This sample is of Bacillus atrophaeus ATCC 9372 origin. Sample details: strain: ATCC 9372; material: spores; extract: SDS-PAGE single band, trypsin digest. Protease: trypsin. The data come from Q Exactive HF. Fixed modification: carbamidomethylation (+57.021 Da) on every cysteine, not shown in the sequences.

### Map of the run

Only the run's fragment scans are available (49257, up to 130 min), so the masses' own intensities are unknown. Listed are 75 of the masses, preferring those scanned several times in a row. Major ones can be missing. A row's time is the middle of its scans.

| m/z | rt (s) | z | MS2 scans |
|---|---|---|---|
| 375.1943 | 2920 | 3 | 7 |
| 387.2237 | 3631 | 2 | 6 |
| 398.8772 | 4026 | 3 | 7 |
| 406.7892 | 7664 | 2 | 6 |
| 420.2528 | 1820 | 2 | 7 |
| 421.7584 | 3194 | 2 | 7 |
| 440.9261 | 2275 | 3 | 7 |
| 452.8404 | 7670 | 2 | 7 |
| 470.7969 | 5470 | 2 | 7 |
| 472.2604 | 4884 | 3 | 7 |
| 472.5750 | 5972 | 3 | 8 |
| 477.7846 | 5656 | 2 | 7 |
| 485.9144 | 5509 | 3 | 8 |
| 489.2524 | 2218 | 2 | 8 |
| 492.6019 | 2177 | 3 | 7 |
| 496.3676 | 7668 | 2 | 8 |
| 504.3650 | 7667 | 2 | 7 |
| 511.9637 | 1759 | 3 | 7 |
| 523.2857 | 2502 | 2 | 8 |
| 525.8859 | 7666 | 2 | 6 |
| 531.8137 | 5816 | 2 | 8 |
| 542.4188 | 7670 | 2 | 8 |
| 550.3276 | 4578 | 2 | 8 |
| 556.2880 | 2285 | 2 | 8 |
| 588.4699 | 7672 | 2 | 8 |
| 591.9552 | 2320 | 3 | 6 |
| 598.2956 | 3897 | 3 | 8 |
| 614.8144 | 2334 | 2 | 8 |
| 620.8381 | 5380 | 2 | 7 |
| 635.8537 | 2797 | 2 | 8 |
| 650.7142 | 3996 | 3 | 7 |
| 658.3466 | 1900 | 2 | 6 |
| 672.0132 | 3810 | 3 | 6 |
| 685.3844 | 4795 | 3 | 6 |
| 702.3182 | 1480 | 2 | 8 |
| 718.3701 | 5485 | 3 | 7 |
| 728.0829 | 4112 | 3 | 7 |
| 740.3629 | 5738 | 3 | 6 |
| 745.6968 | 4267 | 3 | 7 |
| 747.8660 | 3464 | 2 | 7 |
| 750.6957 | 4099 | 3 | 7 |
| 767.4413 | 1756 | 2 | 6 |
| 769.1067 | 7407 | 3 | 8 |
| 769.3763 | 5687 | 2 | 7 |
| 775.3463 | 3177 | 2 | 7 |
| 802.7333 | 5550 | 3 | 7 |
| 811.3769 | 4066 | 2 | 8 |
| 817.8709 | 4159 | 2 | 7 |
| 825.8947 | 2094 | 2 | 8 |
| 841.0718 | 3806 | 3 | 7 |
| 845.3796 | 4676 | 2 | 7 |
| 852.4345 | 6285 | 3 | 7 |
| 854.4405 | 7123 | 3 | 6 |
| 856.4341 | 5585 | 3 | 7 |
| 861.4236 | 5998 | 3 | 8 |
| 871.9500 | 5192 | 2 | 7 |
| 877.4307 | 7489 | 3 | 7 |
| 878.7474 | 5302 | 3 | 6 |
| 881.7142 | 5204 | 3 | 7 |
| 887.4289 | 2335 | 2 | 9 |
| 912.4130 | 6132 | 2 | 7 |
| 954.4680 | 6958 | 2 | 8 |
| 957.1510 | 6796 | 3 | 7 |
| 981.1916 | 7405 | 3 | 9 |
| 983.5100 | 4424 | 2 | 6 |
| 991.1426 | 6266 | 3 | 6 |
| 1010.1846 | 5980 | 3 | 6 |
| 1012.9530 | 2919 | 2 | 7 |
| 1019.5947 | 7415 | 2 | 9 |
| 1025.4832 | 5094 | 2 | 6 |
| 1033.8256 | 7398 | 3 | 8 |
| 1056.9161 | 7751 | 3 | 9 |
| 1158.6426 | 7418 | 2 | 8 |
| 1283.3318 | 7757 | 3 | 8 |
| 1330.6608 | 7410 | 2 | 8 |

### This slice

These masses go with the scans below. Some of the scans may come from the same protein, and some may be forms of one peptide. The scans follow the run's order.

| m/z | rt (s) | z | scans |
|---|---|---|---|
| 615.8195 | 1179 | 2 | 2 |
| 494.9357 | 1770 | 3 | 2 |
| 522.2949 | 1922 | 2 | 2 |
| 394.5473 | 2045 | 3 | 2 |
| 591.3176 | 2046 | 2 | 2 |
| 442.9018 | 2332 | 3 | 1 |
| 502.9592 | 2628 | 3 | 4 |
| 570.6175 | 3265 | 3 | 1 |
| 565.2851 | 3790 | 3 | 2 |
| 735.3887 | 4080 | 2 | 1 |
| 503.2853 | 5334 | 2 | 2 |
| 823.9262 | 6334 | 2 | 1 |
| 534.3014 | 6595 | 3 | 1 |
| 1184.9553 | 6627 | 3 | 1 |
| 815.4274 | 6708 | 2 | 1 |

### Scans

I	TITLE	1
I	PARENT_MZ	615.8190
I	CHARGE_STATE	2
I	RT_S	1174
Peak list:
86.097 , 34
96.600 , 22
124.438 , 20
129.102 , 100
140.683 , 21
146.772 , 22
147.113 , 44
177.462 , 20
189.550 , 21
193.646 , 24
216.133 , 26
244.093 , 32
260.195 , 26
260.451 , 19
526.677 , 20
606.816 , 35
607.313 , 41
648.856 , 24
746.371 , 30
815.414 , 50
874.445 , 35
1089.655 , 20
Possible sequences: {"ENIKNDQELK": "99%"}
Assignments: 86.097 [Imm-L/I]; 129.102 [y1-H2O]; 147.113 [y1]; 244.093 [b2]; 260.195 [y2]; 606.816 [p-H2O^2+]; 607.313 [p-NH3^2+]; 746.371 [y6]; 874.445 [y7]

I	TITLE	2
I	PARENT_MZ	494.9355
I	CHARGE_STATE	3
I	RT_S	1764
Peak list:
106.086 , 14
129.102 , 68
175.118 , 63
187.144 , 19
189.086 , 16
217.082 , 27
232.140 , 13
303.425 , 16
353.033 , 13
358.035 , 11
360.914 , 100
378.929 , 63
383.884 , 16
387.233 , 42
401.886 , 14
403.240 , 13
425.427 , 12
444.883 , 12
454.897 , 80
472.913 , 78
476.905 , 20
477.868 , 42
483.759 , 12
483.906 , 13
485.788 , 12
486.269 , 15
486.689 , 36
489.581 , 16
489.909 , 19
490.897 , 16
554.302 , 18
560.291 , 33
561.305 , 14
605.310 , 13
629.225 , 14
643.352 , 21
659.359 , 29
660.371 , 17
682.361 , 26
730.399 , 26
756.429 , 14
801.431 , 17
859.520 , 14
Possible sequences: {"RVSPGGQAAVTHFR": "90%"}
Assignments: 175.118 [y1]; 554.302 [b6]; 560.291 [y4]; 605.310 [y12-H2O^2+]; 659.359 [y5]; 682.361 [b7]; 730.399 [y6]; 801.431 [y7]

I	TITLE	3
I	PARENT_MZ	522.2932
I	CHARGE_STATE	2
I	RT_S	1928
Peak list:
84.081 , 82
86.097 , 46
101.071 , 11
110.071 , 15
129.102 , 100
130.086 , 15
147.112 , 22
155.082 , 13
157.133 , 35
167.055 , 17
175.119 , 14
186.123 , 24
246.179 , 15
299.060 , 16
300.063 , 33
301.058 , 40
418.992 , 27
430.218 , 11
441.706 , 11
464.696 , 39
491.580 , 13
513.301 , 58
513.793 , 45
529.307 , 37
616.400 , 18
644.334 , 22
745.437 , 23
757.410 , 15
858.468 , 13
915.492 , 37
Possible sequences: {"KGTIDSPIGR": "90%"}
Assignments: 84.081 [Imm-K-NH3]; 86.097 [Imm-L/I]; 175.119 [y1]; 186.123 [b2]; 529.307 [y5]; 644.334 [y6]; 757.410 [y7]; 858.468 [y8]; 915.492 [y9]

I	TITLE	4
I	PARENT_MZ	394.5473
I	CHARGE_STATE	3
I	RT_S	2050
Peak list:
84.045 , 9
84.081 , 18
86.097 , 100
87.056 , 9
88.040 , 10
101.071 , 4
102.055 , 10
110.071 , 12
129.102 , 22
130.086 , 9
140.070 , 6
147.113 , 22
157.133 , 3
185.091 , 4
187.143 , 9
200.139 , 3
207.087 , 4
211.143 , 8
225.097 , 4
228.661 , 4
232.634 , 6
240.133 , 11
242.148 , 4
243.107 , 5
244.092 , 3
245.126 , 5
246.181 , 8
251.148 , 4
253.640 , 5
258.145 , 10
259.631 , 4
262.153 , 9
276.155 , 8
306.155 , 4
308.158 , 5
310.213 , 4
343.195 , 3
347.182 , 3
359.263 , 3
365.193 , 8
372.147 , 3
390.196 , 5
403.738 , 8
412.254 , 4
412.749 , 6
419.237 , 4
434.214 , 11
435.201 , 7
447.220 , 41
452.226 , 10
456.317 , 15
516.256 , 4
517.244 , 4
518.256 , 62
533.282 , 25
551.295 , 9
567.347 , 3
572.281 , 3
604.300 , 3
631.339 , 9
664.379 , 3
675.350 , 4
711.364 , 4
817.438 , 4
Possible sequences: {"NLHSVLAGNEK": "99%"}
Assignments: 84.045 [Imm-E-H2O]; 84.081 [Imm-K-NH3]; 86.097 [Imm-L/I]; 87.056 [a1]; 102.055 [Imm-E]; 110.071 [Imm-H]; 129.102 [y1-H2O]; 130.086 [y1-NH3]; 147.113 [y1]; 200.139 [a2]; 207.087 [int HS-H2O]; 225.097 [int HS]; 242.148 [int LAG]; 243.107 [int AGN]; 244.092 [int NE]; 251.148 [int LH]; 258.145 [y2-H2O]; 259.631 [y5^2+]; 276.155 [y2]; 347.182 [b3-H2O]; 365.193 [b3]; 390.196 [y3]; 434.214 [b4-H2O]; 435.201 [b4-NH3]; 447.220 [y4]; 452.226 [b4]; 518.256 [y5]; 533.282 [b5-H2O]; 551.295 [b5]; 631.339 [y6]; 664.379 [b6]; 817.438 [y8]

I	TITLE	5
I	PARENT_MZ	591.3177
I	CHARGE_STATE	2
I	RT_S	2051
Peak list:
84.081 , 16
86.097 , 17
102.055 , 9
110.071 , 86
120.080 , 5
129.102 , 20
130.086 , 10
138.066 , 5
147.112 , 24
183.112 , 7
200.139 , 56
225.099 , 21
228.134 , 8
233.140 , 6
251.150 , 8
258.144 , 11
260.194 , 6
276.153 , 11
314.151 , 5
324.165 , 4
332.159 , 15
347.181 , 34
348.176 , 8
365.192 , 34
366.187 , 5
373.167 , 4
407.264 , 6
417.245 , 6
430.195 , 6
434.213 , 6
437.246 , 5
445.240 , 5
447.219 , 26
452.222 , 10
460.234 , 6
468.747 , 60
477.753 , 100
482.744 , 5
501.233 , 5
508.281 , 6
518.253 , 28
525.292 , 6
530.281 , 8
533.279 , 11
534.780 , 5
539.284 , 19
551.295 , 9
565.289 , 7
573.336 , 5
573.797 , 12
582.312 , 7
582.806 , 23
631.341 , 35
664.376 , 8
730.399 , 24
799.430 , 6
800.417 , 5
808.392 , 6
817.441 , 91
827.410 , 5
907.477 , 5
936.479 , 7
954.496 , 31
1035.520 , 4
Same neutral mass as scan 4, in a different charge state and at about the same time. Recurring here: scan 4's b5, b6, y1, y2, y4, y5, y6 and y8.
Possible sequences: {"NLHSVLAGNEK": "99%"}
Assignments: 84.081 [Imm-K-NH3]; 86.097 [Imm-L/I]; 102.055 [Imm-E]; 110.071 [Imm-H]; 129.102 [y1-H2O]; 130.086 [y1-NH3]; 147.112 [y1]; 200.139 [a2]; 225.099 [int HS]; 228.134 [b2]; 251.150 [int LH]; 258.144 [y2-H2O]; 276.153 [y2]; 324.165 [int HSV]; 347.181 [b3-H2O]; 365.192 [b3]; 373.167 [y3-NH3]; 430.195 [y4-NH3]; 434.213 [b4-H2O]; 447.219 [y4]; 452.222 [b4]; 468.747 [y9-H2O^2+]; 477.753 [y9^2+]; 501.233 [y5-NH3]; 518.253 [y5]; 525.292 [y10-H2O^2+]; 533.279 [b5-H2O]; 551.295 [b5]; 582.312 [p-H2O^2+]; 582.806 [p-NH3^2+]; 631.341 [y6]; 664.376 [b6]; 730.399 [y7]; 799.430 [y8-H2O]; 800.417 [y8-NH3]; 817.441 [y8]; 936.479 [y9-H2O]; 954.496 [y9]; 1035.520 [b10]

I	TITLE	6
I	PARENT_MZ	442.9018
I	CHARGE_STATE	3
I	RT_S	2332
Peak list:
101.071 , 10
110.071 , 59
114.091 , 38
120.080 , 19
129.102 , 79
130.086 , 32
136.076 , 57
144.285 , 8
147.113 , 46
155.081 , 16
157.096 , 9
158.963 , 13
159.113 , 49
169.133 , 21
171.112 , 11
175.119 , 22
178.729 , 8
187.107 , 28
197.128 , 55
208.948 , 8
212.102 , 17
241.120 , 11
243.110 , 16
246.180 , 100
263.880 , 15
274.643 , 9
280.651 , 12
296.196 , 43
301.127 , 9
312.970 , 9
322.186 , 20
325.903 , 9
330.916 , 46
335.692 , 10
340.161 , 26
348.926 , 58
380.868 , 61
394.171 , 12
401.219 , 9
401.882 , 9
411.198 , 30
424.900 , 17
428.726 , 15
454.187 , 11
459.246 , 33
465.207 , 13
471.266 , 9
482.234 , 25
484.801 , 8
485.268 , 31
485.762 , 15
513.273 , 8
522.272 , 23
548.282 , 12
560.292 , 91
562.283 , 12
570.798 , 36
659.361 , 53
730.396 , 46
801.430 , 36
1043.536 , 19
Against scan 2, the neutral mass is about 156.10 Da lighter. The peaks in common include that scan's y1, y4, y5, y6 and y7.
Possible sequences: {"VSPGGQAAVTHFR": "99%"}
Assignments: 101.071 [Imm-Q]; 110.071 [Imm-H]; 120.080 [Imm-F]; 159.113 [a2]; 175.119 [y1]; 187.107 [b2]; 212.102 [int PGG]; 243.110 [int GGQ]; 280.651 [y4^2+]; 322.186 [y2]; 340.161 [int PGGQ]; 380.868 [y11^3+]; 401.219 [y7^2+]; 411.198 [int PGGQA]; 459.246 [y3]; 482.234 [int PGGQAA]; 522.272 [y10^2+]; 560.292 [y4]; 562.283 [y11-NH3^2+]; 570.798 [y11^2+]; 659.361 [y5]; 730.396 [y6]; 801.430 [y7]; 1043.536 [y10]

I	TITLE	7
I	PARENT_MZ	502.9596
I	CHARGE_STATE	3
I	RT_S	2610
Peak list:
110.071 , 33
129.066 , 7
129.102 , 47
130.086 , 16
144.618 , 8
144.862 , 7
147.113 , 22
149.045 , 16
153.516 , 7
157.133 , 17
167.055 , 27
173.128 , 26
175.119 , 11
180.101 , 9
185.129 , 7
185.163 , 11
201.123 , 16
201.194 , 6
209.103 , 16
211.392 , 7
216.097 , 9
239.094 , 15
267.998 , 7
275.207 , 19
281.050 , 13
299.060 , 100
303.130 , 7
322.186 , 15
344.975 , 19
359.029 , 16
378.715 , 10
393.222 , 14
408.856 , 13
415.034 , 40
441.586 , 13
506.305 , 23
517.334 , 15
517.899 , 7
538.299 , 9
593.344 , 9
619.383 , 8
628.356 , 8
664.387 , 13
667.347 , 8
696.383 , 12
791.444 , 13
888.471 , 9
Possible sequences: {"LAHAILDQQLEKK": "99%"}
Assignments: 110.071 [Imm-H]; 129.102 [y1-H2O]; 130.086 [y1-NH3]; 147.113 [y1]; 157.133 [a2]; 185.129 [b2]; 275.207 [y2]; 322.186 [b3]; 378.715 [y6-NH3^2+]; 393.222 [b4]; 441.586 [y11^3+]; 506.305 [b5]; 517.334 [y4]; 593.344 [y10^2+]; 619.383 [b6]; 628.356 [y5-NH3]; 888.471 [y7]

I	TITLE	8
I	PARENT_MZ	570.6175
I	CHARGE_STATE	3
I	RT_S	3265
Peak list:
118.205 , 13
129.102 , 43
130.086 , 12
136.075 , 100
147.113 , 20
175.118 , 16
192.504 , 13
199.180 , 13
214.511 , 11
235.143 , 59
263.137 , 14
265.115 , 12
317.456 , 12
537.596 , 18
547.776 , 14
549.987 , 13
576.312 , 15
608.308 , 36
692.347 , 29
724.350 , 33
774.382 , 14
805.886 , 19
Possible sequences: {"VYTMHEIDRLGM[+15.9949]TK": "85%"}
Assignments: 129.102 [y1-H2O]; 130.086 [y1-NH3]; 136.075 [Imm-Y]; 147.113 [y1]; 235.143 [a2]; 263.137 [b2]; 265.115 [int YT]; 576.312 [y10-CH4SO^2+]; 608.308 [y10^2+]; 724.350 [y12^2+]; 805.886 [y13^2+]

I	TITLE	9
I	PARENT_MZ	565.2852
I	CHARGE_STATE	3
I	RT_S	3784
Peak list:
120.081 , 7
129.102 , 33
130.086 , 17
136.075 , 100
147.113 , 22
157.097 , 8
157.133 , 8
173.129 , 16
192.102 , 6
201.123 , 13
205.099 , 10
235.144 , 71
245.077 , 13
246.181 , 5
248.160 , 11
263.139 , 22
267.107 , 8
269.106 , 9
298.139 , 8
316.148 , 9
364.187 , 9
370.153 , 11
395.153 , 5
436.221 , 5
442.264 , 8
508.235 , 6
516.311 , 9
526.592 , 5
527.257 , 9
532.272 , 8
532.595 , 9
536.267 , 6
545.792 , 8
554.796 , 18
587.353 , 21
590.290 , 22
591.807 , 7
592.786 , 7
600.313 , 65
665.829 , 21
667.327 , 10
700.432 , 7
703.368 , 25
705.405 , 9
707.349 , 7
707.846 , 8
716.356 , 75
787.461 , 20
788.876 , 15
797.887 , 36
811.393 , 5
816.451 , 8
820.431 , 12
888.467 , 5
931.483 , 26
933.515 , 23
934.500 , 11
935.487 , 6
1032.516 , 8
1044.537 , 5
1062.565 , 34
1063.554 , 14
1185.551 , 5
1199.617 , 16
Compared with scan 8, the neutral mass is about 16.00 Da lighter. Shared peaks include that scan's b2 and y1. Moved by the same mass, divided by the ion's charge: scan 8's y10^2+ to 600.313, y12^2+ to 716.356, y13^2+ to 797.887.
Possible sequences: {"VYTMHEIDRLGMTK": "99%"}
Assignments: 129.102 [y1-H2O]; 130.086 [y1-NH3]; 136.075 [Imm-Y]; 147.113 [y1]; 235.144 [a2]; 248.160 [y2]; 263.139 [b2]; 267.107 [int HE]; 269.106 [int MH]; 364.187 [b3]; 370.153 [int TMH]; 436.221 [y4]; 532.272 [y5-NH3]; 600.313 [y10^2+]; 665.829 [y11^2+]; 705.405 [y6]; 707.349 [y12-H2O^2+]; 707.846 [y12-NH3^2+]; 716.356 [y12^2+]; 788.876 [y13-H2O^2+]; 797.887 [y13^2+]; 820.431 [y7]; 933.515 [y8]; 1044.537 [y9-H2O]; 1062.565 [y9]; 1199.617 [y10]

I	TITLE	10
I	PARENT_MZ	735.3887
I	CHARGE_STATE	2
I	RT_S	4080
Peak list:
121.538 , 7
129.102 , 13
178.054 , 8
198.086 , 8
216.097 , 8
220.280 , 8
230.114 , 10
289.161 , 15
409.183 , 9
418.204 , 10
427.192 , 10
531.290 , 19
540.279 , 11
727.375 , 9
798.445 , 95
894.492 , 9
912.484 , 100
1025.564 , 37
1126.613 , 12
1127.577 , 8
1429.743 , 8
Possible sequences: {"AGTNTINPAVIEGGR": "99%"}
Assignments: 198.086 [int TN-H2O]; 216.097 [int TN]; 230.114 [b3]; 289.161 [y3]; 418.204 [y4]; 427.192 [b5-H2O]; 531.290 [y5]; 540.279 [b6-H2O]; 798.445 [y8]; 894.492 [y9-H2O]; 912.484 [y9]; 1025.564 [y10]; 1126.613 [y11]

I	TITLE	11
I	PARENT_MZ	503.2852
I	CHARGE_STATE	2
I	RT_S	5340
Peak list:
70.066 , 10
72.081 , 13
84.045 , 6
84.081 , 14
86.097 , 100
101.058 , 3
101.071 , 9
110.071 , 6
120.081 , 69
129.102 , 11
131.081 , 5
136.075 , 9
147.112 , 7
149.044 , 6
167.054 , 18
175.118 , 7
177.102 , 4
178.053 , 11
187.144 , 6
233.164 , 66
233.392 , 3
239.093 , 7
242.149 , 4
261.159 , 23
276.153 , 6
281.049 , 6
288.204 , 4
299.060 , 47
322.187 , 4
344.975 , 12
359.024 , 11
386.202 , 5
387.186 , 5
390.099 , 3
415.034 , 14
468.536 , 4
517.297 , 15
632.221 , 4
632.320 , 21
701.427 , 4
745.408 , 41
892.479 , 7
Possible sequences: {"LFIDLQEK": "99%"}
Assignments: 84.045 [Imm-E-H2O]; 84.081 [Imm-K-NH3]; 86.097 [Imm-L/I]; 101.071 [Imm-Q]; 120.081 [Imm-F]; 129.102 [y1-H2O]; 147.112 [y1]; 233.164 [a2]; 242.149 [int LQ]; 261.159 [b2]; 276.153 [y2]; 386.202 [y3-H2O]; 387.186 [y3-NH3]; 517.297 [y4]; 632.320 [y5]; 745.408 [y6]; 892.479 [y7]

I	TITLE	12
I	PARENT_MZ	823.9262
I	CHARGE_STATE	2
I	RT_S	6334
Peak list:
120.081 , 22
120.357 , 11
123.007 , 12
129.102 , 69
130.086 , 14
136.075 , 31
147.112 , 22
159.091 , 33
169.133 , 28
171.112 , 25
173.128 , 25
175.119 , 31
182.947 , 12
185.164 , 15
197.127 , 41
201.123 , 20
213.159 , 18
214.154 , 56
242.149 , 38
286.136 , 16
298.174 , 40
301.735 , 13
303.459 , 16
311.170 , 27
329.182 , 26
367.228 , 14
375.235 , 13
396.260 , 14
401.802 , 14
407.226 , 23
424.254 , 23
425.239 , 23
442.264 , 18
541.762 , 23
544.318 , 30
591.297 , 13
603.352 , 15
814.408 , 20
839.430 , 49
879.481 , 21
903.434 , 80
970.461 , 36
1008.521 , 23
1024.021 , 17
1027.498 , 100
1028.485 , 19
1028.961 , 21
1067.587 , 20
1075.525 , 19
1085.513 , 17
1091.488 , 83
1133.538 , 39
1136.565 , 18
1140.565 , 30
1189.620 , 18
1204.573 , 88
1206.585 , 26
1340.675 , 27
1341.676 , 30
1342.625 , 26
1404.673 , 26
Possible sequences: {"QISIIGMPM[+15.9949]DLGQAR selected as M+1": "95%"}
Assignments: 175.119 [y1]; 214.154 [a2]; 242.149 [b2]; 311.170 [b3-H2O]; 329.182 [b3]; 424.254 [b4-H2O]; 425.239 [b4-NH3]; 442.264 [b4]; 544.318 [y5]; 814.408 [p-H2O^2+]; 839.430 [y8-CH4SO]; 903.434 [y8]; 970.461 [b9-NH3]; 1027.498 [y10-CH4SO]; 1085.513 [b10-NH3]; 1091.488 [y10]; 1204.573 [y11]; 1404.673 [y13]

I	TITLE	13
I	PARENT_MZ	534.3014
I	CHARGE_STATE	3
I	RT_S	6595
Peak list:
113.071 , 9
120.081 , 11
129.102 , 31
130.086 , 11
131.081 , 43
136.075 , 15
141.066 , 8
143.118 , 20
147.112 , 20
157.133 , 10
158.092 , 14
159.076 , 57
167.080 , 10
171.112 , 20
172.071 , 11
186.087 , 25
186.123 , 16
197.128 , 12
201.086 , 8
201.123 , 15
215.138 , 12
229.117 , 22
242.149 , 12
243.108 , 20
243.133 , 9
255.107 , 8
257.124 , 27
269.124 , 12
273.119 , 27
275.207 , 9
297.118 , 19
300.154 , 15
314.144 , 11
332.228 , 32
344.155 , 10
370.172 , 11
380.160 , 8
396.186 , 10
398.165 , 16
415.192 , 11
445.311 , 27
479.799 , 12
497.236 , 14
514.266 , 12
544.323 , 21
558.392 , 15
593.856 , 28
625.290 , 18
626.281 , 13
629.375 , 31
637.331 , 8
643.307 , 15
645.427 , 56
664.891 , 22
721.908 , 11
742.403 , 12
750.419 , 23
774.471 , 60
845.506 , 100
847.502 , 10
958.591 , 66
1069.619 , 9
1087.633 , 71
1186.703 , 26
Possible sequences: {"TGNAAVELAESLLGKK": "99%"}
Assignments: 129.102 [y1-H2O]; 130.086 [y1-NH3]; 131.081 [a2]; 141.066 [b2-H2O]; 143.118 [int AV-CO]; 147.112 [y1]; 158.092 [int NA-CO]; 159.076 [b2]; 171.112 [int AV]; 172.071 [int GN]; 186.087 [int NA]; 186.123 [int GK]; 201.086 [int AE]; 201.123 [int SL]; 215.138 [int EL-CO]; 229.117 [int VE]; 242.149 [int AAV]; 243.108 [int GNA]; 243.133 [int EL]; 255.107 [b3-H2O]; 257.124 [int NAA]; 273.119 [b3]; 275.207 [y2]; 300.154 [int AVE]; 314.144 [int GNAA]; 332.228 [y3]; 344.155 [b4]; 398.165 [b5-NH3]; 415.192 [b5]; 445.311 [y4]; 479.799 [y9^2+]; 497.236 [b6-NH3]; 544.323 [y10^2+]; 558.392 [y5]; 593.856 [y11^2+]; 625.290 [b7-H2O]; 626.281 [b7-NH3]; 629.375 [y12^2+]; 643.307 [b7]; 645.427 [y6]; 664.891 [y13^2+]; 721.908 [y14^2+]; 750.419 [y15^2+]; 774.471 [y7]; 845.506 [y8]; 958.591 [y9]; 1069.619 [y10-H2O]; 1087.633 [y10]; 1186.703 [y11]

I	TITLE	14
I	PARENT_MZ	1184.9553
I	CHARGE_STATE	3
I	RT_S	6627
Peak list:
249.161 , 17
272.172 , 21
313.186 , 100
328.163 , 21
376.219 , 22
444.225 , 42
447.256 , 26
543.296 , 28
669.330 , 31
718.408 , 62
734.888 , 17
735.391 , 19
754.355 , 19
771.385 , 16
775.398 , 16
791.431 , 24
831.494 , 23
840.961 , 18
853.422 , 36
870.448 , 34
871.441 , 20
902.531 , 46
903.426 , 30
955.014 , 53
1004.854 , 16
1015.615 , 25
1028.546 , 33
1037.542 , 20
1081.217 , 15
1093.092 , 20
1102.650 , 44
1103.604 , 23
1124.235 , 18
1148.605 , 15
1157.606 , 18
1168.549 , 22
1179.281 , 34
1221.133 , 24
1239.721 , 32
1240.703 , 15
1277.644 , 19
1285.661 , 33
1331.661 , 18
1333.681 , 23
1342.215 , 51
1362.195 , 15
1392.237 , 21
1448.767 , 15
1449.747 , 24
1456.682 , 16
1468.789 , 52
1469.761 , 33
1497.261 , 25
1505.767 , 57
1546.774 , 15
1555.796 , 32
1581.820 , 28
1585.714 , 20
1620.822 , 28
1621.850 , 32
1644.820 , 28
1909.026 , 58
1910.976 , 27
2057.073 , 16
Possible sequences: {"LAQMVNNVIEEQKFPMVLGGDHSIAIGTLAGTAK": "99%"}
Assignments: 313.186 [b3]; 328.163 [int VNN]; 376.219 [y4]; 444.225 [b4]; 447.256 [y5]; 543.296 [b5]; 718.408 [y8]; 734.888 [y16^2+]; 735.391 [y16^2+ iso1]; 754.355 [b7-NH3]; 771.385 [b7]; 791.431 [y17^2+]; 831.494 [y9]; 840.961 [y18^2+]; 853.422 [b8-NH3]; 870.448 [b8]; 871.441 [b15^2+]; 902.531 [y10]; 955.014 [y20^2+]; 1015.615 [y11]; 1028.546 [y21^2+]; 1102.650 [y12]; 1179.281 [p-NH3^3+]; 1221.133 [y24^2+]; 1239.721 [y13]; 1285.661 [y25^2+]; 1333.681 [y26-NH3^2+]; 1342.215 [y26^2+]; 1448.767 [y28^2+]; 1468.789 [y16]; 1497.261 [b28^2+]; 1505.767 [y29^2+]; 1620.822 [y31^2+]; 1644.820 [b14]; 1909.026 [y20]

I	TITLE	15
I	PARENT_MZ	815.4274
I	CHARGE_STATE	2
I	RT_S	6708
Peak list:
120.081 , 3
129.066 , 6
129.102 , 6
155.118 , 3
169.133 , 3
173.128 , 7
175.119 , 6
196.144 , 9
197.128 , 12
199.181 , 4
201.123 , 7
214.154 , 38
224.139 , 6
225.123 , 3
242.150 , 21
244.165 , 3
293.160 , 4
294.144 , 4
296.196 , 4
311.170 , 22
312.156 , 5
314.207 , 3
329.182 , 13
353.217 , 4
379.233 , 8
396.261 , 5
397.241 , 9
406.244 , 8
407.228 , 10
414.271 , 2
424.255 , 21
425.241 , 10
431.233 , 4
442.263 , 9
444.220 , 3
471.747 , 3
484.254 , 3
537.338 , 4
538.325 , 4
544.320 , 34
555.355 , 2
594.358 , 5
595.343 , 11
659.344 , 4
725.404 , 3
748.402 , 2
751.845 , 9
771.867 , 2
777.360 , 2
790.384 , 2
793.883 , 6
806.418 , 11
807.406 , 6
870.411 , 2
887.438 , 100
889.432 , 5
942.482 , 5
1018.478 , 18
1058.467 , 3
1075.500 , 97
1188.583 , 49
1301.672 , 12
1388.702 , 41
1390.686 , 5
Possible sequences: {"QISIIGMPMDLGQAR": "99%"}
Assignments: 173.128 [int IS-CO]; 175.119 [y1]; 201.123 [int IS]; 214.154 [a2]; 224.139 [b2-H2O]; 225.123 [b2-NH3]; 242.150 [b2]; 296.196 [int ISI-H2O]; 311.170 [b3-H2O]; 312.156 [b3-NH3]; 314.207 [int ISI]; 329.182 [b3]; 414.271 [a4]; 424.255 [b4-H2O]; 425.241 [b4-NH3]; 431.233 [y4]; 442.263 [b4]; 444.220 [y8^2+]; 537.338 [b5-H2O]; 538.325 [b5-NH3]; 544.320 [y5]; 555.355 [b5]; 594.358 [b6-H2O]; 595.343 [b6-NH3]; 659.344 [y6]; 725.404 [b7-H2O]; 790.384 [y7]; 806.418 [p-H2O^2+]; 870.411 [y8-NH3]; 887.438 [y8]; 1018.478 [y9]; 1058.467 [y10-NH3]; 1075.500 [y10]; 1188.583 [y11]; 1301.672 [y12]; 1388.702 [y13]

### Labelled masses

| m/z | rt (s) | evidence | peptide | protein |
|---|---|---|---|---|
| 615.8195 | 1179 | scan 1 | ENIKNDQELK | Arginase (A0ABM5M2T5) |
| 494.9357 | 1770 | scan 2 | RVSPGGQAAVTHFR | Pseudouridine synthase (A0ABM5LU86) |
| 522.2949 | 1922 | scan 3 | KGTIDSPIGR | Pseudouridine synthase (A0ABM5LU86) |
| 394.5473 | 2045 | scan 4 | NLHSVLAGNEK | Arginase (A0ABM5M2T5) |
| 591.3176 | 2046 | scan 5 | NLHSVLAGNEK | Arginase (A0ABM5M2T5) |
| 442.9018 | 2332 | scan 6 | VSPGGQAAVTHFR | Pseudouridine synthase (A0ABM5LU86) |
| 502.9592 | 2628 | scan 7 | LAHAILDQQLEKK | Pseudouridine synthase (A0ABM5LU86) |
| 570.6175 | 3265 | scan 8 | VYTMHEIDRLGM[+15.9949]TK | Arginase (A0ABM5M2T5) |
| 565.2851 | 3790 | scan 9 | VYTMHEIDRLGMTK | Arginase (A0ABM5M2T5) |
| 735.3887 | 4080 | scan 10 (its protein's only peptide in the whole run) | AGTNTINPAVIEGGR | Acetylornithine deacetylase (A0ABM5LW98) (rests on one peptide) |
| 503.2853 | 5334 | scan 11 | LFIDLQEK | Pseudouridine synthase (A0ABM5LU86) |
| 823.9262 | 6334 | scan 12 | QISIIGMPM[+15.9949]DLGQAR selected as M+1 | Arginase (A0ABM5M2T5) |
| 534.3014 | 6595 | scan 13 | TGNAAVELAESLLGKK | Arginase (A0ABM5M2T5) |
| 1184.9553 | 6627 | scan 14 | LAQMVNNVIEEQKFPMVLGGDHSIAIGTLAGTAK | Arginase (A0ABM5M2T5) |
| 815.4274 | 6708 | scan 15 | QISIIGMPMDLGQAR | Arginase (A0ABM5M2T5) |

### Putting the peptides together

- Scans 1, 4, 5, 8, 9, 12, 13, 14 and 15: 6 peptides of Arginase (BATR1942_18215, A0ABM5M2T5). These scans cover residues 4-18, 55-109, 190-203 and 279-294 of its 296 residues.
- Scans 2, 3, 6, 7 and 11: 5 peptides of Pseudouridine synthase (BATR1942_02200, A0ABM5LU86). These scans cover residues 64-71, 152-164, 182-191 and 200-213 of its 303 residues.